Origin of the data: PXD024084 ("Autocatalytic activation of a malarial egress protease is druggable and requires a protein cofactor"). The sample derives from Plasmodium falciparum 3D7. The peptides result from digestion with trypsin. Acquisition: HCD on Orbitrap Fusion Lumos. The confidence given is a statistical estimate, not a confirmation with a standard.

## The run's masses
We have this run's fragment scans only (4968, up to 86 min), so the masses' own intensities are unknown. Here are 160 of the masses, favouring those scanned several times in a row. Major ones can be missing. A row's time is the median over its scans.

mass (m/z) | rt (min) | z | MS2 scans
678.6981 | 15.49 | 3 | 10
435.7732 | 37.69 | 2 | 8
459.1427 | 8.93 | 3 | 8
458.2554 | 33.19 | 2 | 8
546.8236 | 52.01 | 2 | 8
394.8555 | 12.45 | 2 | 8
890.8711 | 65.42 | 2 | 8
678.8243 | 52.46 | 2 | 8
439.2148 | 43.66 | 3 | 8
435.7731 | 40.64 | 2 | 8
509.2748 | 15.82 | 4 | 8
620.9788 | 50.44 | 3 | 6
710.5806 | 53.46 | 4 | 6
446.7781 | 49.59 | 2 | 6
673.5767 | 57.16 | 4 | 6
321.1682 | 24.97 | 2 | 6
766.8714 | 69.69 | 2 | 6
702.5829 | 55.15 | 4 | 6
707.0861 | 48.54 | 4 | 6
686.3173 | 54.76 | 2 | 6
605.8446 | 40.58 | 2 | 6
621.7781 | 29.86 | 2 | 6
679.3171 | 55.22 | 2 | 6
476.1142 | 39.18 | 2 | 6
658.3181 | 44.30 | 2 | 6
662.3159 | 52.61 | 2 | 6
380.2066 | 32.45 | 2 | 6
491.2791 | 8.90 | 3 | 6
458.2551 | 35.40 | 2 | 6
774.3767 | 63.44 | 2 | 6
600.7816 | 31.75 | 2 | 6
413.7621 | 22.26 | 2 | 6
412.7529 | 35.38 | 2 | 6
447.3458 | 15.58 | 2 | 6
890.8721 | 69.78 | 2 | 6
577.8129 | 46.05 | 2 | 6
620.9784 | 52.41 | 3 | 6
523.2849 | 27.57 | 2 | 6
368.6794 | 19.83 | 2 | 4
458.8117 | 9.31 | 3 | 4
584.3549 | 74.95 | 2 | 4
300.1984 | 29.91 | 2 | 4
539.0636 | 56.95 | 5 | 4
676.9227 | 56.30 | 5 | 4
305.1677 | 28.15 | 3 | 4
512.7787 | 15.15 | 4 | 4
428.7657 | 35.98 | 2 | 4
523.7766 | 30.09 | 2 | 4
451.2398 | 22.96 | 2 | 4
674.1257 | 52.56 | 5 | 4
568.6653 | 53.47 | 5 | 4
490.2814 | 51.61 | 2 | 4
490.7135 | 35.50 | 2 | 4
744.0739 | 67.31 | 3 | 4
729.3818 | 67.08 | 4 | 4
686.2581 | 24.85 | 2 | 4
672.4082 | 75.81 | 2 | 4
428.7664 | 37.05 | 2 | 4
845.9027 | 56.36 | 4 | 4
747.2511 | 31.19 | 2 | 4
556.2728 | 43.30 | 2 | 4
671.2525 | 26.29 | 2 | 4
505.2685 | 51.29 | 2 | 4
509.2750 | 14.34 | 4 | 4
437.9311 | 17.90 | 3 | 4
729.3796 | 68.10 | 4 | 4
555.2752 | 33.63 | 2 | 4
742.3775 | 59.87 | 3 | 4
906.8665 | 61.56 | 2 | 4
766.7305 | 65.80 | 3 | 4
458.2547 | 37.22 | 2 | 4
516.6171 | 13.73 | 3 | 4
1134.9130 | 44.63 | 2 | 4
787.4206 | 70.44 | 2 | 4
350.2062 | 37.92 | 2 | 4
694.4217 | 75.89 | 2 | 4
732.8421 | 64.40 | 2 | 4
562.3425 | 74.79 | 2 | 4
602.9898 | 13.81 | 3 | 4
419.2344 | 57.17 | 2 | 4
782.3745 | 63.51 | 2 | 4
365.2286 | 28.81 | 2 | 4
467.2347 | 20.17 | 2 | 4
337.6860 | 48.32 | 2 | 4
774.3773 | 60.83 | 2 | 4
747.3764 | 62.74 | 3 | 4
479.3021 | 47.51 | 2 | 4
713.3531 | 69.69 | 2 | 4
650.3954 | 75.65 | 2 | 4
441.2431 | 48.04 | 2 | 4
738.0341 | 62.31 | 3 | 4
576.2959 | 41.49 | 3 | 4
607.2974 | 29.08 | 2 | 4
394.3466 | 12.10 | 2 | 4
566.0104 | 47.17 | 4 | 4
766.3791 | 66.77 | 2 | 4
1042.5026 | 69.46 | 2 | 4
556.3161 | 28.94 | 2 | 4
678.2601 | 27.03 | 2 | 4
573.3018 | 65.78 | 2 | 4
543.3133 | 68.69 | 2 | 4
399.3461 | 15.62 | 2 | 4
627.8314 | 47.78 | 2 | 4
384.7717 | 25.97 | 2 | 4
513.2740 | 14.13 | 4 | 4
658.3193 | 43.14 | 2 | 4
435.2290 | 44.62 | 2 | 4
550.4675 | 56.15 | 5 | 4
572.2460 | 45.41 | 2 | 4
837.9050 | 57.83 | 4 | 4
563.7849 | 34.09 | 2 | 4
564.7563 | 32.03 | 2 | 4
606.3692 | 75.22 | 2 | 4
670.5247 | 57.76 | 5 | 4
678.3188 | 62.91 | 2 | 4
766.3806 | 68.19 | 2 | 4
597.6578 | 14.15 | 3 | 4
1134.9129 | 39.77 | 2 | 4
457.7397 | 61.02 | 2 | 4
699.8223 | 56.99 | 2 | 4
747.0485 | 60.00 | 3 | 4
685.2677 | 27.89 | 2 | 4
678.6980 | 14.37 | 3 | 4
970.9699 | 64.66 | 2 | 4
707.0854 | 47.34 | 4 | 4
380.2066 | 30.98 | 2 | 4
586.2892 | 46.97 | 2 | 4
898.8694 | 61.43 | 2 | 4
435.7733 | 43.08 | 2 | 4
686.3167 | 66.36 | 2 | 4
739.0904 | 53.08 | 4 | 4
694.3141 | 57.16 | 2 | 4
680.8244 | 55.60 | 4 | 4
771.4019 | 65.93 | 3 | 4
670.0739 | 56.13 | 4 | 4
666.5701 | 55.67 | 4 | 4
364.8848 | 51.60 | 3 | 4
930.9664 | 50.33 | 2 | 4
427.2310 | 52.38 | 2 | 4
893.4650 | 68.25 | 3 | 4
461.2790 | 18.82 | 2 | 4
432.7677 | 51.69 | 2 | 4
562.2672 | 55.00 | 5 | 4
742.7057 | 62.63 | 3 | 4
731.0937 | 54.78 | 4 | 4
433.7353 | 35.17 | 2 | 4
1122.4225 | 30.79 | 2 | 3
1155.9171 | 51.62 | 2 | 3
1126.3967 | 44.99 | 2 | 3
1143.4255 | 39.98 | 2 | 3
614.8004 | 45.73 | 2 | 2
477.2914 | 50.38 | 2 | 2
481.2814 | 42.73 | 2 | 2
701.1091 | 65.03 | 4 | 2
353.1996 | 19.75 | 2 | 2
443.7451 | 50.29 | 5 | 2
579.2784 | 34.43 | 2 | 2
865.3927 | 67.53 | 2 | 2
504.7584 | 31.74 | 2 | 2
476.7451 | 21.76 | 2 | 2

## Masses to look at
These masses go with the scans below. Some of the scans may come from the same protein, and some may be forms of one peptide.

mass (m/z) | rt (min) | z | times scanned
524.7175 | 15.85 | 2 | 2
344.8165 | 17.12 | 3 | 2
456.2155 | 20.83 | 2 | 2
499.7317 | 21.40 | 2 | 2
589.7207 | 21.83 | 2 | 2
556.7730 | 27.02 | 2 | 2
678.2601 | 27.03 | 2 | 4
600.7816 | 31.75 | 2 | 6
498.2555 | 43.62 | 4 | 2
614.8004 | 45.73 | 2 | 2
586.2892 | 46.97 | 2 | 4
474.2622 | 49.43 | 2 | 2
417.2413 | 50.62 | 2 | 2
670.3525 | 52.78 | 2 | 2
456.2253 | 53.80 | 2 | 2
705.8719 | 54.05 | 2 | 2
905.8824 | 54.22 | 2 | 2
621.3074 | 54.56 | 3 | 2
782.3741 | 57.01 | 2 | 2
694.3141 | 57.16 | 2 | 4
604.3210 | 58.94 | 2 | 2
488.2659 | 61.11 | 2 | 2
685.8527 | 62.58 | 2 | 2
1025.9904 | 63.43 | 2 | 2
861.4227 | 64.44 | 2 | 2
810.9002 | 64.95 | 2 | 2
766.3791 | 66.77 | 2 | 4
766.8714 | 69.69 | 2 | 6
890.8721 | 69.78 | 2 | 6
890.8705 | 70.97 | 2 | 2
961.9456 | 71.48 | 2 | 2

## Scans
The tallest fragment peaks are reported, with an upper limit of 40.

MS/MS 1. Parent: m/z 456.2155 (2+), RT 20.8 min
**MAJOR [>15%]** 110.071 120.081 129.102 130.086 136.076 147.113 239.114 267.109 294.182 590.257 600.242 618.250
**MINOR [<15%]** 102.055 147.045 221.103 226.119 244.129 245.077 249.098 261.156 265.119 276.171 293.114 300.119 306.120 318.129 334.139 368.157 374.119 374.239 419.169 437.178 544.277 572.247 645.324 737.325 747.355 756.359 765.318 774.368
Putative peptide: HETSYFK
Confidence in the match: very strong
Source protein: Serine-repeat antigen protein 6 (SERA6, Q9TY96)
Identified fragments: 136.08: Imm-Y, 110.07: Imm-H, 120.08: Imm-F, 129.10: y1-18, 147.11: y1, 267.11: b2, 130.09: y1-17, 294.18: y2, 600.24: b5-18, 239.11: a2, 590.26: a5, 618.25: b5, 774.37: y6, 437.18: b4-18, 645.32: y5, 368.16: b3, 249.10: b2-18, 737.33: a6, 300.12: internal-ETS-18, 765.32: b6, 318.13: internal-ETS, 276.17: y2-18, 544.28: y4, 756.36: y6-18, 102.06: Imm-E

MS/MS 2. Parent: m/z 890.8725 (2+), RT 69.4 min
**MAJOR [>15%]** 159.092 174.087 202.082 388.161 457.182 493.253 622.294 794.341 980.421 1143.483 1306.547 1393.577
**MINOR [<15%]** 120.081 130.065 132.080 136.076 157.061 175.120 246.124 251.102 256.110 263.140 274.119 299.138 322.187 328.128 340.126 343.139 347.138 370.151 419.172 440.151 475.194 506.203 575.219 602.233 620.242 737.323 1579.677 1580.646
Putative peptide: NSWSYYWGDEGNFR
Confidence in the match: very strong
Source protein: Serine-repeat antigen protein 6 (SERA6, Q9TY96)
Identified fragments: 159.09: Imm-W, 980.42: y8, 1143.48: y9, 794.34: y7, 1393.58: y11, 1306.55: y10, 622.29: y5, 388.16: b3, 202.08: b2, 493.25: y4, 457.18: b4-18, 174.09: a2, 136.08: Imm-Y, 370.15: b3-18, 274.12: internal-SW, 175.12: y1, 246.12: internal-SW-28, 1579.68: y12, 322.19: y2, 256.11: internal-SW-18, 737.32: y6, 475.19: b4, 620.24: b5-18, 251.10: internal-SY, 120.08: Imm-F

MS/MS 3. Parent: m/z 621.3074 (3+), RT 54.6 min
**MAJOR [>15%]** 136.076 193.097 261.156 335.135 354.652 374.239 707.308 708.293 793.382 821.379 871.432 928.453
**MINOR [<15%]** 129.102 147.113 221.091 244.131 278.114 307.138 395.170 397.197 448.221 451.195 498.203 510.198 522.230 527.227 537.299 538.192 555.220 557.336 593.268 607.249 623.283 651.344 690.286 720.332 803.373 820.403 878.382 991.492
Putative peptide: TPDHAAN[Deamidated]IIGYGNYINK
Confidence in the match: very strong
Source protein: Serine-repeat antigen protein 6 (SERA6, Q9TY96)
Identified fragments: 708.29: b7, 136.08: Imm-Y, 821.38: b8, 928.45: y8, 261.16: y2, 335.14: internal-YGN, 193.10: internal-GY-28, 871.43: y7, 354.65: b7^2+, 374.24: y3, 793.38: a8, 129.10: y1-18, 522.23: b5, 607.25: internal-PDHAAN[Deamidated], 593.27: b6, 537.30: y4, 803.37: b8-18, 147.11: y1, 991.49: b10, 690.29: b7-18, 451.20: b4, 651.34: y5, 278.11: internal-NY, 221.09: internal-GY, 244.13: y2-17, 395.17: internal-DHAA, 448.22: internal-GNYI

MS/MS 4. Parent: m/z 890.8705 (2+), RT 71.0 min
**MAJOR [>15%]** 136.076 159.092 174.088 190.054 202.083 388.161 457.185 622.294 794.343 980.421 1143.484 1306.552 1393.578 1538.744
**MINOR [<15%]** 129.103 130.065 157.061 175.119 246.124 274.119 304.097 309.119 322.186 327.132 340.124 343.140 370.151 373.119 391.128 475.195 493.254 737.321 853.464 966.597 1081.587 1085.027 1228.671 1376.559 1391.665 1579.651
The same precursor as scan 2, but 2 min later. Shared peaks include scan 2's y5, y6, y7, y8, y9, y10, y11 and y12.
Putative peptide: NSWSYYWGDEGNFR
Confidence in the match: very strong
Source protein: Serine-repeat antigen protein 6 (SERA6, Q9TY96)
Identified fragments: 159.09: Imm-W, 980.42: y8, 794.34: y7, 1393.58: y11, 1143.48: y9, 622.29: y5, 202.08: b2, 1306.55: y10, 388.16: b3, 136.08: Imm-Y, 457.19: b4-18, 174.09: a2, 370.15: b3-18, 274.12: internal-SW, 493.25: y4, 737.32: y6, 175.12: y1, 1579.65: y12, 475.20: b4, 246.12: internal-SW-28, 322.19: y2, 1376.56: y11-17, 327.13: internal-YY

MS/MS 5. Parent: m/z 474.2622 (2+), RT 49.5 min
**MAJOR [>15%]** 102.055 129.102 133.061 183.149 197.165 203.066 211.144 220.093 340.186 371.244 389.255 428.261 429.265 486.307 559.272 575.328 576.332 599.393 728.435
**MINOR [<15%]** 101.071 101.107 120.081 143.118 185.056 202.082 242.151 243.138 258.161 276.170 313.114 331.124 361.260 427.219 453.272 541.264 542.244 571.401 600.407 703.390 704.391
Putative peptide: KFLPLESN
Confidence in the match: very strong
Source protein: Serine-repeat antigen protein 6 (SERA6, Q9TY96)
Identified fragments: 133.06: y1, 220.09: y2, 389.26: b3, 340.19: internal-PLE, 203.07: y2-17, 211.14: internal-LP, 183.15: internal-LP-28, 371.24: b3-18, 559.27: y5, 102.06: Imm-E, 728.44: b6, 599.39: b5, 486.31: b4, 361.26: a3, 427.22: internal-PLES, 541.26: y5-18, 258.16: b2-18, 276.17: b2, 202.08: y2-18, 120.08: Imm-F, 453.27: internal-LPLE, 331.12: y3-18, 101.11: a1, 542.24: y5-17

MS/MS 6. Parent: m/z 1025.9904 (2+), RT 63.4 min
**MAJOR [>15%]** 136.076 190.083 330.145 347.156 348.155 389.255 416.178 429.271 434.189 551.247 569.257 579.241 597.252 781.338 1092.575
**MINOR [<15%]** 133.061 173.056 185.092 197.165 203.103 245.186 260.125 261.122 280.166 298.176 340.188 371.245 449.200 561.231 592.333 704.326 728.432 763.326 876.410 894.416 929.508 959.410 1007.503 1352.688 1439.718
Relative to scan 5, the neutral mass is about 1103.46 Da heavier. Shared peaks include scan 5's b3, b6 and y1.
Putative peptide: KFLPLESNYPYSYTSAGN
Confidence in the match: very strong
Source protein: Serine-repeat antigen protein 6 (SERA6, Q9TY96)
Identified fragments: 1092.58: b9, 136.08: Imm-Y, 389.26: b3, 190.08: y2, 348.16: y4, 330.15: y4-18, 261.12: y3, 133.06: y1, 704.33: internal-PLESNY, 959.41: y9, 449.20: y5, 929.51: b8, 1352.69: b11, 1439.72: b12, 728.43: b6, 340.19: internal-PLE, 260.13: internal-TSA, 173.06: y2-17, 371.25: b3-18

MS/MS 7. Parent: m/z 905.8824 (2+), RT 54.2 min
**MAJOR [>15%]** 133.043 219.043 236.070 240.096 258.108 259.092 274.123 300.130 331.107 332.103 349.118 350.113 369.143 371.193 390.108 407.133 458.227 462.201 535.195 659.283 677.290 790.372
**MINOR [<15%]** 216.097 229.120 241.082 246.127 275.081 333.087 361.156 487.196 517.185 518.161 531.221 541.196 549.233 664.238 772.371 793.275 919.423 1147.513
Putative peptide: TSC[Carbamidomethyl]ISQIEVEEQGNC[Carbamidomethyl]G
Confidence in the match: very strong
Source protein: Serine-repeat antigen protein 6 (SERA6, Q9TY96)
Identified fragments: 236.07: y2, 133.04: Imm-C(cam), 349.12: b3, 371.19: internal-QIE, 258.11: internal-EQ, 677.29: b6, 331.11: b3-18, 790.37: b7, 535.20: y5, 350.11: y3, 462.20: b4, 332.10: y3-18, 300.13: internal-QGN, 407.13: y4, 659.28: b6-18, 240.10: internal-EQ-18, 458.23: internal-SQIE, 274.12: internal-C[Carbamidomethyl]I, 259.09: internal-EE, 390.11: y4-17, 919.42: b8, 216.10: internal-SQ, 549.23: b5, 246.13: internal-C[Carbamidomethyl]I-28, 229.12: internal-EV, 275.08: internal-NC[Carbamidomethyl], 518.16: y5-17, 531.22: b5-18, 772.37: b7-18, 664.24: y6, 333.09: y3-17, 361.16: internal-SC[Carbamidomethyl]I, 1147.51: b10, 793.28: y7, 241.08: internal-EE-18

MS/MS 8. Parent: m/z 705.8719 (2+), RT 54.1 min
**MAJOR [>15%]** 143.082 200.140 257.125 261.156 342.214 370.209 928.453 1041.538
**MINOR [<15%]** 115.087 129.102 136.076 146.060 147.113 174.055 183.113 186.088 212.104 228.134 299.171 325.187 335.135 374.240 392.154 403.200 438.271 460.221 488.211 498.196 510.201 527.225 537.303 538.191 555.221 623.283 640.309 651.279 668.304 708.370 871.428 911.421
Against scan 3, the neutral mass is about 451.17 Da lighter. Shared peaks include that scan's y1, y2, y3, y4, y7 and y8. Moved by the same mass: scan 3's b7 to 257.13 (b3 here), b8 to 370.21 (b4 here).
Putative peptide: AANIIGYGNYINK
Confidence in the match: very strong
Source protein: Serine-repeat antigen protein 6 (SERA6, Q9TY96)
Identified fragments: 257.13: b3, 928.45: y8, 1041.54: y9, 342.21: a4, 370.21: b4, 200.14: internal-NI-28, 261.16: y2, 143.08: b2, 708.37: y6, 228.13: internal-NI, 374.24: y3, 335.14: internal-YGN, 871.43: y7, 186.09: internal-AN, 115.09: a2, 136.08: Imm-Y, 537.30: y4, 911.42: y8-17, 299.17: internal-ANI, 392.15: internal-GYGN, 129.10: y1-18, 147.11: y1, 498.20: internal-YGNY

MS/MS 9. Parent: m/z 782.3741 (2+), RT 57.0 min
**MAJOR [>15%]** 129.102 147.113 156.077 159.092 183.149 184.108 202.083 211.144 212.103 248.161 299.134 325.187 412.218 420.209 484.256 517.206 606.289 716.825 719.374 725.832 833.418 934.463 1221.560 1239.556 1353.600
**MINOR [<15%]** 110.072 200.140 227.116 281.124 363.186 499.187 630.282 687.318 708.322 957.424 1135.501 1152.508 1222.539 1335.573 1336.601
Putative peptide: LPNSW[Dioxidation]TNLWGDTK
Confidence in the match: strong
Source protein: Serine-repeat antigen protein 6 (SERA6, Q9TY96)
Identified fragments: 248.16: y2, 420.21: y4, 212.10: internal-PN, 606.29: y5, 934.46: y8, 211.14: b2, 725.83: y12^2+, 183.15: a2, 159.09: Imm-W, 299.13: internal-PNS, 1353.60: y11, 147.11: y1, 1239.56: y10, 716.83: y12-18^2+, 517.21: internal-PNSW[Dioxidation], 833.42: y7, 129.10: y1-18, 184.11: internal-PN-28, 325.19: b3, 719.37: y6, 1221.56: y10-18, 202.08: internal-NS, 412.22: b4, 363.19: y3, 630.28: b5, 1222.54: y10-17, 1135.50: y9-17, 281.12: internal-PNS-18

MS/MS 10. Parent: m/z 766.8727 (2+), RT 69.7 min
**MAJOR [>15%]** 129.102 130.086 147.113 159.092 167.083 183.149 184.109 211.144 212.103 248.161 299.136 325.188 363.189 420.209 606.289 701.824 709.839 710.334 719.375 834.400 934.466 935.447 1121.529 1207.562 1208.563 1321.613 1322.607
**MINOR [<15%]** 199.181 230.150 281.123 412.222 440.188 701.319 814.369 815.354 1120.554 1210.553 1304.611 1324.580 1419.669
Relative to scan 9, this peptide measures about 31.00 Da lighter. Shared peaks include scan 9's b3, b4, y1, y2, y3, y4, y5 and y6. Shifted by that mass, divided by the ion's charge: scan 9's y10 to 1208.56, y11 to 1322.61, y12^2+ to 710.33.
Putative peptide: LPNSWTN[Deamidated]LWGDTK
Confidence in the match: very strong
Source protein: Serine-repeat antigen protein 6 (SERA6, Q9TY96)
Identified fragments: 248.16: y2, 212.10: internal-PN, 935.45: y8, 606.29: y5, 1322.61: y11, 710.33: y12^2+, 1208.56: y10, 420.21: y4, 183.15: a2, 299.14: internal-PNS, 834.40: y7, 719.38: y6, 159.09: Imm-W, 1121.53: y9, 211.14: b2, 147.11: y1, 184.11: internal-PN-28, 129.10: y1-18, 701.82: y12-17^2+, 363.19: y3, 130.09: y1-17, 325.19: b3, 814.37: b7, 1419.67: y12, 281.12: internal-PNS-18, 701.32: y12-18^2+, 412.22: b4, 230.15: y2-18

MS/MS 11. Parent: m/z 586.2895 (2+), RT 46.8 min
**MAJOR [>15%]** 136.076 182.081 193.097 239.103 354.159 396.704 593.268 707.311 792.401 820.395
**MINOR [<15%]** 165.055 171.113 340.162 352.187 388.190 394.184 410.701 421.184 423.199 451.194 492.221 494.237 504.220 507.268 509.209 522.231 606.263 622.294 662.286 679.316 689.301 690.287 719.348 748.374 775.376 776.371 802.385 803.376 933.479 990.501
Against scan 3, the neutral mass is about 690.34 Da lighter. Recurring here: scan 3's b4, b5 and b6.
Putative peptide: TPDHAANIIGY
Confidence in the match: very strong
Source protein: Serine-repeat antigen protein 6 (SERA6, Q9TY96)
Identified fragments: 707.31: b7, 820.40: b8, 182.08: y1, 239.10: y2, 136.08: Imm-Y, 792.40: a8, 354.16: b7^2+, 593.27: b6, 522.23: b5, 933.48: b9, 802.39: b8-18, 679.32: a7, 451.19: b4, 171.11: a2, 803.38: b8-17, 606.26: internal-PDHAAN, 689.30: b7-18, 352.19: y3, 410.70: b8^2+, 690.29: b7-17, 990.50: b10, 492.22: internal-PDHAA, 494.24: a5, 504.22: b5-18, 423.20: a4, 394.18: internal-HAAN, 421.18: internal-PDHA

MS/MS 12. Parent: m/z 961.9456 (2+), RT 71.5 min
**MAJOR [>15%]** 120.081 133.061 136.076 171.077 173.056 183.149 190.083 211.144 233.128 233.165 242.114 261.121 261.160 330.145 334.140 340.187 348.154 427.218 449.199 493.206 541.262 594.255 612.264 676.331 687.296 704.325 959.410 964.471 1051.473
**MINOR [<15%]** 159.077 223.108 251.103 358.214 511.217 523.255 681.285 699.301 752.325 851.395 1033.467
Relative to scan 6, the neutral mass is about 128.09 Da lighter. Shared peaks include that scan's y1, y2, y3, y4, y5 and y9. Shifted by that mass: scan 6's b3 to 261.16 (b2 here), b9 to 964.47 (b8 here).
Putative peptide: FLPLESNYPYSYTSAGN
Confidence in the match: very strong
Source protein: Serine-repeat antigen protein 6 (SERA6, Q9TY96)
Identified fragments: 136.08: Imm-Y, 190.08: y2, 704.33: internal-PLESNY, 133.06: y1, 340.19: internal-PLE, 348.15: y4, 261.12: y3, 173.06: y2-17, 233.17: a2, 959.41: y9, 211.14: internal-LP, 964.47: b8, 330.15: y4-18, 541.26: internal-PLESN, 120.08: Imm-F, 261.16: b2, 183.15: internal-LP-28, 612.26: y6, 449.20: y5, 427.22: internal-PLES, 594.26: y6-18, 251.10: internal-YS, 358.21: b3, 159.08: internal-SA, 511.22: internal-YPYS, 223.11: internal-YS-28, 681.29: y7-18, 699.30: y7

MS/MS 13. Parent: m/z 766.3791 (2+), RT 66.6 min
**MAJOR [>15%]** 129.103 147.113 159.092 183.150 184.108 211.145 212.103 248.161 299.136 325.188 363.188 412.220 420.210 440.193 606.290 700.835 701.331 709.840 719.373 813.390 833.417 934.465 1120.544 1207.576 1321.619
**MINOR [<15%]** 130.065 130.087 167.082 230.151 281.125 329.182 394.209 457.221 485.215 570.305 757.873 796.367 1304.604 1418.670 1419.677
Relative to scan 10, this peptide measures about 0.99 Da lighter. Recurring here: scan 10's b3, b4, y1, y2, y3, y4, y5 and y6. Shifted by that mass: scan 10's b7 to 813.39, y7 to 833.42, y8 to 934.47, y9 to 1120.54, y10 to 1207.58.
Putative peptide: LPNSWTNLWGDTK
Confidence in the match: very strong
Source protein: Serine-repeat antigen protein 6 (SERA6, Q9TY96)
Identified fragments: 248.16: y2, 934.47: y8, 212.10: internal-PN, 606.29: y5, 420.21: y4, 709.84: y12^2+, 1207.58: y10, 1321.62: y11, 299.14: internal-PNS, 183.15: a2, 1120.54: y9, 833.42: y7, 159.09: Imm-W, 211.15: b2, 701.33: y12-17^2+, 147.11: y1, 719.37: y6, 129.10: y1-18, 412.22: b4, 184.11: internal-PN-28, 363.19: y3, 700.84: y12-18^2+, 325.19: b3, 813.39: b7, 130.09: y1-17, 796.37: b7-17, 281.13: internal-PNS-18, 230.15: y2-18, 1304.60: y11-17, 485.22: internal-PNSW, 1419.68: y12 13C, 1418.67: y12, 329.18: internal-TNL, 394.21: b4-18, 757.87: prec-17^2+

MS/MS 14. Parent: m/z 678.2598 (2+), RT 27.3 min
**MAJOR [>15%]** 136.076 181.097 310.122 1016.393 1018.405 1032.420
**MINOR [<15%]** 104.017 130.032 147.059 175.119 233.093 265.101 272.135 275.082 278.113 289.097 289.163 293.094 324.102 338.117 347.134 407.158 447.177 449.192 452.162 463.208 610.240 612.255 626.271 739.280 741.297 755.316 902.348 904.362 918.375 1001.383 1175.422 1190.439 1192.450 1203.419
Putative peptide: YC[Propionamide]NYEYC[Carbamidomethyl]NR
Confidence in the match: strong
Source protein: Serine-repeat antigen protein 6 (SERA6, Q9TY96)
Identified fragments: 136.08: Imm-Y, 310.12: a2, 1018.41: y7, 1192.45: y8, 904.36: y6, 741.30: y5, 338.12: b2, 324.10: internal-YC[Carbamidomethyl], 612.26: y4, 175.12: y1, 289.16: y2, 1001.38: y7-17, 449.19: y3, 289.10: internal-C[Propionamide]N, 1175.42: y8-17, 452.16: b3, 278.11: internal-NY, 407.16: internal-NYE, 272.14: y2-17, 275.08: internal-C[Carbamidomethyl]N

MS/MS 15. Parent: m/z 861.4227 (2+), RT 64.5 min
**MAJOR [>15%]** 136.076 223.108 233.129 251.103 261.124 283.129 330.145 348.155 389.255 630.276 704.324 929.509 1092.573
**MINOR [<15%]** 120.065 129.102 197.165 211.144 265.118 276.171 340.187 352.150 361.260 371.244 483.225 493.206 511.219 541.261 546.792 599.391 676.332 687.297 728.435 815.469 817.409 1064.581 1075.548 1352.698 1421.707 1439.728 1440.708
Against scan 6, the neutral mass is about 329.14 Da lighter. Recurring here: that scan's b3, b6, b8, b9, b11 and b12. Moved by the same mass: scan 6's y5 to 120.07 (y1 here), y9 to 630.28 (y5 here).
Putative peptide: KFLPLESNYPYSYT
Confidence in the match: very strong
Source protein: Serine-repeat antigen protein 6 (SERA6, Q9TY96)
Identified fragments: 136.08: Imm-Y, 1092.57: b9, 223.11: internal-YS-28, 330.15: internal-PYS-18, 389.26: b3, 233.13: internal-YP-28, 283.13: y2, 251.10: internal-YS, 348.16: internal-PYS, 704.32: internal-PLESNY, 929.51: b8, 630.28: y5, 261.12: internal-YP, 352.15: y3-18, 340.19: internal-PLE, 1064.58: a9, 265.12: y2-18, 1421.71: b12-18, 541.26: internal-PLESN, 371.24: b3-18, 728.44: b6, 1075.55: b9-17, 1352.70: b11, 511.22: internal-YPYS, 1439.73: b12, 546.79: b9^2+, 120.07: y1, 211.14: internal-LP, 276.17: b2, 599.39: b5, 815.47: b7, 361.26: a3

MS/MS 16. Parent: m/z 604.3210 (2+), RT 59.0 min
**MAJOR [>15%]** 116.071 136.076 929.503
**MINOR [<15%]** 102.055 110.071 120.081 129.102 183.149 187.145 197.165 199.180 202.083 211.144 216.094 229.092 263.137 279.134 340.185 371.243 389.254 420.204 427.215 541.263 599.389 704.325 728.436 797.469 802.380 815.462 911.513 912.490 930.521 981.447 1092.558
Relative to scan 5, this peptide measures about 260.12 Da heavier. Recurring here: scan 5's b3, b5 and b6.
Putative peptide: KFLPLESNYP
Confidence in the match: very strong
Source protein: Serine-repeat antigen protein 6 (SERA6, Q9TY96)
Identified fragments: 116.07: y1, 136.08: Imm-Y, 929.50: b8, 389.25: b3, 704.33: y6-18, 340.19: internal-PLE, 279.13: y2, 541.26: internal-PLESN, 599.39: b5, 371.24: b3-18, 120.08: Imm-F, 728.44: b6, 912.49: b8-17, 211.14: internal-LP, 183.15: internal-LP-28, 202.08: internal-SN, 1092.56: b9, 102.06: Imm-E, 427.22: internal-PLES, 911.51: b8-18, 797.47: b7-18, 815.46: b7

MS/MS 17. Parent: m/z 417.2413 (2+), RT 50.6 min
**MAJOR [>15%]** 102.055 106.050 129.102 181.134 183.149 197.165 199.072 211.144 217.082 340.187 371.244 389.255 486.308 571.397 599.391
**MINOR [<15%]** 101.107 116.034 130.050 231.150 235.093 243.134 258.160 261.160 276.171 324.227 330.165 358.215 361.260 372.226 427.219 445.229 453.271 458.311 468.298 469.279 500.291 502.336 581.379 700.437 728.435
Compared with scan 5, the neutral mass is about 114.04 Da lighter. Shared peaks include that scan's b2, b3, b4, b5 and b6. Shifted by that mass: scan 5's y2 to 106.05 (y1 here), y5 to 445.23 (y4 here).
Putative peptide: KFLPLES
Confidence in the match: very strong
Source protein: Serine-repeat antigen protein 6 (SERA6, Q9TY96)
Identified fragments: 106.05: y1, 389.26: b3, 102.06: Imm-E, 217.08: y2-18, 599.39: b5, 486.31: b4, 211.14: internal-LP, 340.19: internal-PLE, 183.15: internal-LP-28, 371.24: b3-18, 571.40: a5, 427.22: y4-18, 728.44: b6, 445.23: y4, 468.30: b4-18, 361.26: a3, 235.09: y2, 372.23: b3-17, 458.31: a4, 581.38: b5-18, 101.11: a1, 243.13: internal-LE, 358.22: internal-FLP, 258.16: b2-18, 453.27: internal-LPLE, 276.17: b2, 261.16: internal-FL, 700.44: a6, 330.17: y3-18, 324.23: internal-LPL, 469.28: b4-17

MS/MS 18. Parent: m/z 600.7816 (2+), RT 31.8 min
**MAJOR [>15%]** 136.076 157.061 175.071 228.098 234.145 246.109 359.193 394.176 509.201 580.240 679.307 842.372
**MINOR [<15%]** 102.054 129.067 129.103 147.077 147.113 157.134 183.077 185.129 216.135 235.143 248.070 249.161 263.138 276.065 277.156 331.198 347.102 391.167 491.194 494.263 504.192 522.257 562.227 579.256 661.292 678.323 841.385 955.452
Putative peptide: SSALYVAN[Deamidated]C[Carbamidomethyl]SK
Confidence in the match: very strong
Source protein: Serine-repeat antigen protein 6 (SERA6, Q9TY96)
Identified fragments: 228.10: b3-18, 580.24: y5, 246.11: b3, 679.31: y6, 842.37: y7, 509.20: y4, 394.18: y3, 157.06: b2-18, 136.08: Imm-Y, 359.19: b4, 234.15: y2, 175.07: b2, 331.20: a4, 147.08: a2, 235.14: internal-YV-28, 955.45: y8, 157.13: internal-AL-28, 249.16: internal-LY-28, 347.10: internal-AN[Deamidated]C[Carbamidomethyl], 277.16: internal-LY, 147.11: y1, 129.10: y1-18, 248.07: internal-C[Carbamidomethyl]S, 491.19: y4-18, 562.23: y5-18, 276.07: internal-N[Deamidated]C[Carbamidomethyl], 185.13: internal-AL, 522.26: b5, 216.14: y2-18, 263.14: internal-YV, 661.29: y6-18, 494.26: a5

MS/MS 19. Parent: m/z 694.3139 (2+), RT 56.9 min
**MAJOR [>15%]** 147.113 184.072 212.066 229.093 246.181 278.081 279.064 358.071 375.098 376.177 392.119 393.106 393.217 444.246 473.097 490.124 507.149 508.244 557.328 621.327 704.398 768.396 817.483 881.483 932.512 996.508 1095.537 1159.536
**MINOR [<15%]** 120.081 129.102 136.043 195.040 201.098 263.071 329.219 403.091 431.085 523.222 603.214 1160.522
Putative peptide: NNM[Dioxidation]DLFIDM[Oxidation]VK
Confidence in the match: strong
Source protein: Serine-repeat antigen protein 6 (SERA6, Q9TY96)
Identified fragments: 768.40: y6, 621.33: y5, 508.24: y4, 229.09: b2, 704.40: y6-64, 490.12: b4-17, 212.07: b2-17, 996.51: y8, 393.22: y3, 444.25: y4-64, 557.33: y5-64, 375.10: b3-17, 507.15: b4, 932.51: y8-64, 881.48: y7, 1095.54: y9-64, 147.11: y1, 817.48: y7-64, 1159.54: y9, 278.08: internal-NM[Dioxidation], 246.18: y2, 393.11: internal-NM[Dioxidation]D, 279.06: internal-M[Dioxidation]D, 329.22: y3-64, 120.08: Imm-F, 263.07: internal-DM[Oxidation], 201.10: a2, 129.10: y1-18, 523.22: internal-FIDM[Oxidation]

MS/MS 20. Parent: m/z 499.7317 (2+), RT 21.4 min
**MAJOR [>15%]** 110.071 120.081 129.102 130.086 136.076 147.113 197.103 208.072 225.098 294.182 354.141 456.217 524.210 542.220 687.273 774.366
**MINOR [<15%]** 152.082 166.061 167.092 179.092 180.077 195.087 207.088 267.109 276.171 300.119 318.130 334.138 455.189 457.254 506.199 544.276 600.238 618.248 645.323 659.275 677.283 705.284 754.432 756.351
Relative to scan 1, this peptide measures about 87.03 Da heavier. The peaks in common include that scan's y1, y2, y4, y5 and y6. Moved by the same mass: scan 1's b2 to 354.14 (b3 here), b3 to 455.19 (b4 here), b5 to 705.28 (b6 here).
Putative peptide: SHETSYFK
Confidence in the match: very strong
Source protein: Serine-repeat antigen protein 6 (SERA6, Q9TY96)
Identified fragments: 225.10: b2, 120.08: Imm-F, 147.11: y1, 129.10: y1-18, 136.08: Imm-Y, 130.09: y1-17, 774.37: y6, 197.10: a2, 294.18: y2, 456.22: y7^2+, 354.14: b3, 110.07: Imm-H, 524.21: b5-18, 687.27: b6-18, 542.22: b5, 645.32: y5, 455.19: b4, 756.35: y6-18, 300.12: internal-ETS-18, 267.11: internal-HE, 544.28: y4, 705.28: b6, 276.17: y2-18, 207.09: b2-18, 318.13: internal-ETS

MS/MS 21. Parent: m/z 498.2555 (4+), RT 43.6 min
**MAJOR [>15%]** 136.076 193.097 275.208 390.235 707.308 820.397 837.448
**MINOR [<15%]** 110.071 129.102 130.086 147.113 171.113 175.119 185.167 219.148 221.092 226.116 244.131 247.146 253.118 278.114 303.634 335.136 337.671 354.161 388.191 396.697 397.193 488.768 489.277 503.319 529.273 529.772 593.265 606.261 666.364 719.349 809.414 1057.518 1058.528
Relative to scan 11, the neutral mass is about 818.43 Da heavier. Shared peaks include scan 11's b6, b7, b7^2+ and b8.
Putative peptide: TPDHAANIIGYGNYIN[Deamidated]KK
Confidence in the match: very strong
Source protein: Serine-repeat antigen protein 6 (SERA6, Q9TY96)
Identified fragments: 136.08: Imm-Y, 707.31: b7, 193.10: internal-GY-28, 390.24: y3, 275.21: y2, 820.40: b8, 837.45: y7, 147.11: y1, 129.10: y1-18, 503.32: y4, 110.07: Imm-H, 354.16: b7^2+, 244.13: internal-N[Deamidated]K, 529.77: y9^2+ 13C, 593.27: b6, 130.09: y1-17, 221.09: internal-GY, 335.14: internal-YGN, 278.11: internal-NY, 529.27: y9^2+, 606.26: internal-PDHAAN, 171.11: a2

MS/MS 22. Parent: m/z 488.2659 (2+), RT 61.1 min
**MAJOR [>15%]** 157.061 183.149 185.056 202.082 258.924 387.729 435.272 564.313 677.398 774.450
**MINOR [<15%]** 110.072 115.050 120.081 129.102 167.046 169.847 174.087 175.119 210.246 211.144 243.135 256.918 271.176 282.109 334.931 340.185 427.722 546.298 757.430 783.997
Putative peptide: SNPLEFLR
Confidence in the match: very strong
Source protein: Serine-repeat antigen protein 6 (SERA6, Q9TY96)
Identified fragments: 774.45: y6, 564.31: y4, 677.40: y5, 387.73: y6^2+, 183.15: internal-PL-28, 202.08: b2, 435.27: y3, 185.06: b2-17, 174.09: a2, 175.12: y1, 211.14: internal-PL, 340.19: internal-PLE, 120.08: Imm-F, 546.30: y4-18, 282.11: b3-17, 243.14: internal-LE, 757.43: y6-17, 271.18: y2-17

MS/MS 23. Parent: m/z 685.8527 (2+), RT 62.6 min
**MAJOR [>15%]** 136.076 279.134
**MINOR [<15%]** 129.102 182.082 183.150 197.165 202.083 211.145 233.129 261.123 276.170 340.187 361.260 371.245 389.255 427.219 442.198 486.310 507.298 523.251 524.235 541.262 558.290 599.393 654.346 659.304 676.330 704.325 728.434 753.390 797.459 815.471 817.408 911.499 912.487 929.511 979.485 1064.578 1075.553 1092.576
Against scan 16, this peptide measures about 163.06 Da heavier. The peaks in common include that scan's b3, b5, b6, b7, b8 and b9. Moved by the same mass: that scan's y1 to 279.13 (y2 here), y2 to 442.20 (y3 here).
Putative peptide: KFLPLESNYPY
Confidence in the match: very strong
Source protein: Serine-repeat antigen protein 6 (SERA6, Q9TY96)
Identified fragments: 279.13: y2, 136.08: Imm-Y, 929.51: b8, 389.26: b3, 1092.58: b9, 704.33: internal-PLESNY, 541.26: internal-PLESN, 340.19: internal-PLE, 1064.58: a9, 371.25: b3-18, 728.43: b6, 211.15: internal-LP, 599.39: b5, 442.20: y3, 1075.55: b9-17, 183.15: internal-LP-28, 427.22: internal-PLES, 912.49: b8-17, 815.47: b7, 202.08: internal-SN, 911.50: b8-18, 486.31: b4, 361.26: a3, 182.08: y1, 261.12: y2-18, 797.46: b7-18, 276.17: b2

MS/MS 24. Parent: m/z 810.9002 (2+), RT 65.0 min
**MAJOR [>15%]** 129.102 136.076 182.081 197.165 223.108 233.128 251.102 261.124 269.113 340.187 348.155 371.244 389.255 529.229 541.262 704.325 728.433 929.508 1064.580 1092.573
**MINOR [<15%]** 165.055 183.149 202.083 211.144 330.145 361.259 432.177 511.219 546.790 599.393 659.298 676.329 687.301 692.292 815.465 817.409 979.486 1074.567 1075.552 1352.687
Against scan 15, this peptide measures about 101.04 Da lighter. Shared peaks include scan 15's b3, b5, b6, b7, b8, b9, b9^2+ and b11. Shifted by that mass: scan 15's y2 to 182.08 (y1 here), y5 to 529.23 (y4 here).
Putative peptide: KFLPLESNYPYSY
Confidence in the match: very strong
Source protein: Serine-repeat antigen protein 6 (SERA6, Q9TY96)
Identified fragments: 136.08: Imm-Y, 1092.57: b9, 269.11: y2, 233.13: internal-YP-28, 261.12: internal-YP, 182.08: y1, 929.51: b8, 529.23: y4, 389.26: b3, 704.33: internal-PLESNY, 348.16: internal-PYS, 251.10: y2-18, 371.24: b3-18, 340.19: internal-PLE, 1064.58: a9, 728.43: b6, 541.26: internal-PLESN, 511.22: y4-18, 1075.55: b9-17, 330.15: internal-PYS-18, 599.39: b5, 211.14: internal-LP, 1352.69: b11, 546.79: b9^2+, 432.18: y3, 1074.57: b9-18, 183.15: internal-LP-28, 202.08: internal-SN, 361.26: a3, 815.47: b7, 692.29: y5

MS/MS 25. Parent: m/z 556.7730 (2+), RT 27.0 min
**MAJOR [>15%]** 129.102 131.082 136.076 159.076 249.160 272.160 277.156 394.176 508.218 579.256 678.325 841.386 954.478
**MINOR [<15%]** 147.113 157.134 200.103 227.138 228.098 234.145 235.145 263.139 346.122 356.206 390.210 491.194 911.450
Against scan 18, this peptide measures about 88.02 Da lighter. The peaks in common include that scan's y1, y2 and y3.
Putative peptide: SALYVANC[Carbamidomethyl]SK
Confidence in the match: very strong
Source protein: Serine-repeat antigen protein 6 (SERA6, Q9TY96)
Identified fragments: 678.33: y6, 579.26: y5, 136.08: Imm-Y, 841.39: y7, 131.08: a2, 272.16: b3, 159.08: b2, 394.18: y3, 249.16: internal-LY-28, 508.22: y4, 277.16: internal-LY, 954.48: y8, 129.10: y1-18, 235.15: internal-YV-28, 147.11: y1, 234.15: y2, 263.14: internal-YV, 491.19: y4-17

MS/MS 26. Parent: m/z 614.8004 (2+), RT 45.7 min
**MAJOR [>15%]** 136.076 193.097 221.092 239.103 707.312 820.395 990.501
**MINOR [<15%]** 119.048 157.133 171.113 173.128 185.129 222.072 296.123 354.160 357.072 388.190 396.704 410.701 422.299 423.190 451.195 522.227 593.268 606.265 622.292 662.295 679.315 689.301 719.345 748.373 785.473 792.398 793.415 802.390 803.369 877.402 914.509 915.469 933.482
Against scan 11, this peptide measures about 57.02 Da heavier. Shared peaks include scan 11's b5, b6, b7, b7^2+, b8, b8^2+, b9 and b10. Moved by the same mass: that scan's y1 to 239.10 (y2 here), y2 to 296.12 (y3 here).
Putative peptide: TPDHAANIIGYG
Confidence in the match: very strong
Source protein: Serine-repeat antigen protein 6 (SERA6, Q9TY96)
Identified fragments: 136.08: Imm-Y, 707.31: b7, 820.40: b8, 239.10: y2, 221.09: y2-18, 990.50: b10, 792.40: a8, 354.16: b7^2+, 593.27: b6, 522.23: b5, 296.12: y3, 933.48: b9, 451.20: b4, 802.39: b8-18, 803.37: b8-17, 689.30: b7-18, 679.32: a7, 410.70: b8^2+, 606.27: internal-PDHAAN, 915.47: y9, 171.11: a2

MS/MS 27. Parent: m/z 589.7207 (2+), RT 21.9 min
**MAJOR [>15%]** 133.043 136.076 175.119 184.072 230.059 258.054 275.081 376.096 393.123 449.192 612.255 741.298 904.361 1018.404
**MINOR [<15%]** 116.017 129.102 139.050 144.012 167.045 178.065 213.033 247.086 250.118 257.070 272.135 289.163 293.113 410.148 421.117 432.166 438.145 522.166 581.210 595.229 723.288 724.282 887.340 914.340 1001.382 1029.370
Against scan 14, the neutral mass is about 177.08 Da lighter. Recurring here: that scan's y1, y2, y3, y4, y5, y6 and y7. Shifted by that mass: that scan's b3 to 275.08 (b2 here).
Putative peptide: C[Carbamidomethyl]NYEYC[Carbamidomethyl]NR
Confidence in the match: very strong
Source protein: Serine-repeat antigen protein 6 (SERA6, Q9TY96)
Identified fragments: 612.26: y4, 904.36: y6, 133.04: a1, 741.30: y5, 275.08: b2, 449.19: y3, 136.08: Imm-Y, 258.05: b2-17, 1018.40: y7, 175.12: y1, 438.15: b3, 723.29: y5-18, 289.16: y2, 421.12: b3-17, 432.17: y3-17, 1001.38: y7-17, 272.14: y2-17, 595.23: y4-17, 247.09: a2, 581.21: prec-17^2+, 410.15: a3, 293.11: internal-YE, 257.07: b2-18, 887.34: y6-17

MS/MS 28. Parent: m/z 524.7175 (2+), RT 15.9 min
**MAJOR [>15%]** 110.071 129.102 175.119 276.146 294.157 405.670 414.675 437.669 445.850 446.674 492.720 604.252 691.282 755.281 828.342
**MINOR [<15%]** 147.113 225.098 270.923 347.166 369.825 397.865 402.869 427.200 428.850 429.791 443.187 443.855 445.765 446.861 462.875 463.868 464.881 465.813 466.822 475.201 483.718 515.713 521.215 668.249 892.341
Putative peptide: GVHSM[Oxidation]C[Propionamide]GDR
Confidence in the match: strong
Source protein: Serine-repeat antigen protein 6 (SERA6, Q9TY96)
Identified fragments: 110.07: Imm-H, 691.28: y6-64, 414.68: y7-64^2+, 446.67: y7^2+, 755.28: y6, 129.10: a2, 294.16: b3, 492.72: prec-64^2+, 175.12: y1, 604.25: y5-64, 276.15: b3-18, 828.34: y7-64, 225.10: internal-HS, 521.22: y4, 668.25: y5, 892.34: y7, 515.71: prec-18^2+, 347.17: y3

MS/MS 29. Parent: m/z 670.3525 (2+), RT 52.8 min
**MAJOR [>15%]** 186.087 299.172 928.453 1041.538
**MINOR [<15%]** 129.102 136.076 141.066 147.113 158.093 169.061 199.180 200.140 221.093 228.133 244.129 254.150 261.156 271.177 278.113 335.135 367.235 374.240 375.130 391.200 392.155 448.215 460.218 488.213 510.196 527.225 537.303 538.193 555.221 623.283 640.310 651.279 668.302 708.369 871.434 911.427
Relative to scan 8, the neutral mass is about 71.04 Da lighter. The peaks in common include scan 8's y1, y2, y3, y4, y6, y7, y8 and y9. Moved by the same mass: that scan's b3 to 186.09 (b2 here), b4 to 299.17 (b3 here).
Putative peptide: ANIIGYGNYINK
Confidence in the match: very strong
Source protein: Serine-repeat antigen protein 6 (SERA6, Q9TY96)
Identified fragments: 186.09: b2, 928.45: y8, 299.17: b3, 1041.54: y9, 261.16: y2, 169.06: b2-17, 708.37: y6, 271.18: a3, 335.14: internal-YGN, 374.24: y3, 871.43: y7, 136.08: Imm-Y, 129.10: y1-18, 537.30: y4, 158.09: a2, 200.14: internal-NI-28, 228.13: internal-NI, 911.43: y8-17, 392.16: internal-GYGN, 147.11: y1, 244.13: y2-17, 278.11: internal-NY, 221.09: internal-GY, 391.20: internal-NYI

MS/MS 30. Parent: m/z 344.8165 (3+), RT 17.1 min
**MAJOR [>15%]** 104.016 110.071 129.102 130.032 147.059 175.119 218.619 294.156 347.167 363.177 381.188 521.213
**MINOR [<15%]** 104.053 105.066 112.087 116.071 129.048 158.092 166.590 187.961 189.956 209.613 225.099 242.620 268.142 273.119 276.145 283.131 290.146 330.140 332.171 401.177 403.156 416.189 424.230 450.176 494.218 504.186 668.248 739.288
Compared with scan 28, this peptide measures about 15.99 Da lighter. Recurring here: scan 28's b3, y1, y3 and y4. Shifted by that mass: that scan's y6 to 739.29.
Putative peptide: GVHSMC[Propionamide]GDR
Confidence in the match: moderate
Source protein: Serine-repeat antigen protein 6 (SERA6, Q9TY96), if the peptide is right
Identified fragments: 347.17: y3, 110.07: Imm-H, 175.12: y1, 521.21: y4, 381.19: b4, 294.16: b3, 129.10: a2, 363.18: b4-18, 290.15: y2, 225.10: internal-HS, 158.09: y1-17, 276.15: b3-18, 330.14: y3-17, 273.12: y2-17, 494.22: b5-18, 104.05: Imm-M, 739.29: y6, 504.19: y4-17, 112.09: Imm-R-17

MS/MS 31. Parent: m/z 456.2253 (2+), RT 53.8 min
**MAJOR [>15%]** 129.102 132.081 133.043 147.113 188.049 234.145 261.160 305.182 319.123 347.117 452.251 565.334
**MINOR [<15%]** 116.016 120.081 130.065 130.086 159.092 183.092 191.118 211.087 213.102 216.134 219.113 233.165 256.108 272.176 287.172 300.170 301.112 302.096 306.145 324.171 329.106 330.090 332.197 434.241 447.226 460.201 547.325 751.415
Putative peptide: C[Carbamidomethyl]WIFASK
Confidence in the match: very strong
Source protein: Serine-repeat antigen protein 6 (SERA6, Q9TY96)
Identified fragments: 319.12: a2, 234.15: y2, 452.25: y4, 565.33: y5, 305.18: y3, 133.04: a1, 347.12: b2, 129.10: y1-18, 147.11: y1, 261.16: internal-IF, 130.09: y1-17, 216.13: y2-18, 751.42: y6, 460.20: b3, 120.08: Imm-F, 159.09: Imm-W, 233.17: internal-IF-28, 272.18: internal-WI-28, 332.20: internal-IFA, 329.11: b2-18, 300.17: internal-WI, 287.17: y3-18, 219.11: internal-FA, 306.15: internal-FAS, 191.12: internal-FA-28, 434.24: y4-18, 547.33: y5-18

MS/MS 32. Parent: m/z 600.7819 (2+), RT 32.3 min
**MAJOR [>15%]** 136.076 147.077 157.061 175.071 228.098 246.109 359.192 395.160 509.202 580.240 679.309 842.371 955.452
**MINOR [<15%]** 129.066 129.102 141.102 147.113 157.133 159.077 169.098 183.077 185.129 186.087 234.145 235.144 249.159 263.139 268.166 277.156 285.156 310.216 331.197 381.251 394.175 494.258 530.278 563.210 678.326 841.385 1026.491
The same precursor as scan 18. Recurring here: scan 18's y1, y2, y3, y4, y5, y6, y7 and y8.
Putative peptide: SSALYVAN[Deamidated]C[Carbamidomethyl]SK
Confidence in the match: very strong
Source protein: Serine-repeat antigen protein 6 (SERA6, Q9TY96)
Identified fragments: 228.10: b3-18, 842.37: y7, 246.11: b3, 580.24: y5, 679.31: y6, 157.06: b2-18, 136.08: Imm-Y, 509.20: y4, 955.45: y8, 359.19: b4, 175.07: b2, 147.08: a2, 157.13: internal-AL-28, 331.20: a4, 234.15: y2, 1026.49: y9, 235.14: internal-YV-28, 277.16: internal-LY, 249.16: internal-LY-28, 129.10: y1-18, 263.14: internal-YV, 185.13: internal-AL, 147.11: y1, 563.21: y5-17, 159.08: internal-SA, 394.18: y3

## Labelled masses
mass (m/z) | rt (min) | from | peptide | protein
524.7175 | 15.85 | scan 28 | GVHSM[Oxidation]C[Propionamide]GDR | SERA6
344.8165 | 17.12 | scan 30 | GVHSMC[Propionamide]GDR (uncertain) | SERA6, if the peptide is right
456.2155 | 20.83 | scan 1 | HETSYFK | SERA6
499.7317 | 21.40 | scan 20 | SHETSYFK | SERA6
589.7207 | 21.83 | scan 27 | C[Carbamidomethyl]NYEYC[Carbamidomethyl]NR | SERA6
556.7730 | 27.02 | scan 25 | SALYVANC[Carbamidomethyl]SK | SERA6
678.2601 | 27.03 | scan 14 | YC[Propionamide]NYEYC[Carbamidomethyl]NR | SERA6
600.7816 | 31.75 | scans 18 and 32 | SSALYVAN[Deamidated]C[Carbamidomethyl]SK | SERA6
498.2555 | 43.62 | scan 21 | TPDHAANIIGYGNYIN[Deamidated]KK | SERA6
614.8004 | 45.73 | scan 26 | TPDHAANIIGYG | SERA6
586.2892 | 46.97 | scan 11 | TPDHAANIIGY | SERA6
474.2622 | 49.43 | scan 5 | KFLPLESN | SERA6
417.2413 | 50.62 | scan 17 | KFLPLES | SERA6
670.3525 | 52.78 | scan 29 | ANIIGYGNYINK | SERA6
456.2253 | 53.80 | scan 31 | C[Carbamidomethyl]WIFASK | SERA6
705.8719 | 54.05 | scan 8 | AANIIGYGNYINK | SERA6
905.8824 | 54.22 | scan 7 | TSC[Carbamidomethyl]ISQIEVEEQGNC[Carbamidomethyl]G | SERA6
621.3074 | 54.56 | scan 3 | TPDHAAN[Deamidated]IIGYGNYINK | SERA6
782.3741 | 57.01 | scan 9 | LPNSW[Dioxidation]TNLWGDTK | SERA6
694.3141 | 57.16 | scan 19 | NNM[Dioxidation]DLFIDM[Oxidation]VK | SERA6
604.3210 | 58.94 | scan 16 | KFLPLESNYP | SERA6
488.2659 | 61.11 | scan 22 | SNPLEFLR | SERA6
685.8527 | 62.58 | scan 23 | KFLPLESNYPY | SERA6
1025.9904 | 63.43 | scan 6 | KFLPLESNYPYSYTSAGN | SERA6
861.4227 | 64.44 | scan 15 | KFLPLESNYPYSYT | SERA6
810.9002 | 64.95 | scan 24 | KFLPLESNYPYSY | SERA6
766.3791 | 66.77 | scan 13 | LPNSWTNLWGDTK | SERA6
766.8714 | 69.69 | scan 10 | LPNSWTN[Deamidated]LWGDTK | SERA6
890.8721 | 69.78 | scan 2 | NSWSYYWGDEGNFR | SERA6
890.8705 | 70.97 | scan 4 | NSWSYYWGDEGNFR | SERA6
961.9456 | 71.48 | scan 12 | FLPLESNYPYSYTSAGN | SERA6

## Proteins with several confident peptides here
- Scans 1, 2, 3, 4, 5, 6, 7, 8, 9, 10, 11, 12, 13, 14, 15, 16, 17, 18, 19, 20, 21, 22, 23, 24, 25, 26, 27, 28, 29, 31 and 32: 27 peptides of Serine-repeat antigen protein 6 (SERA6, Q9TY96). These scans cover residues 614-622, 627-642, 644-650, 667-677, 688-695, 701-718, 723-735, 753-771, 798-824 and 835-848 of its 1031 residues. Scan 30 may belong here too.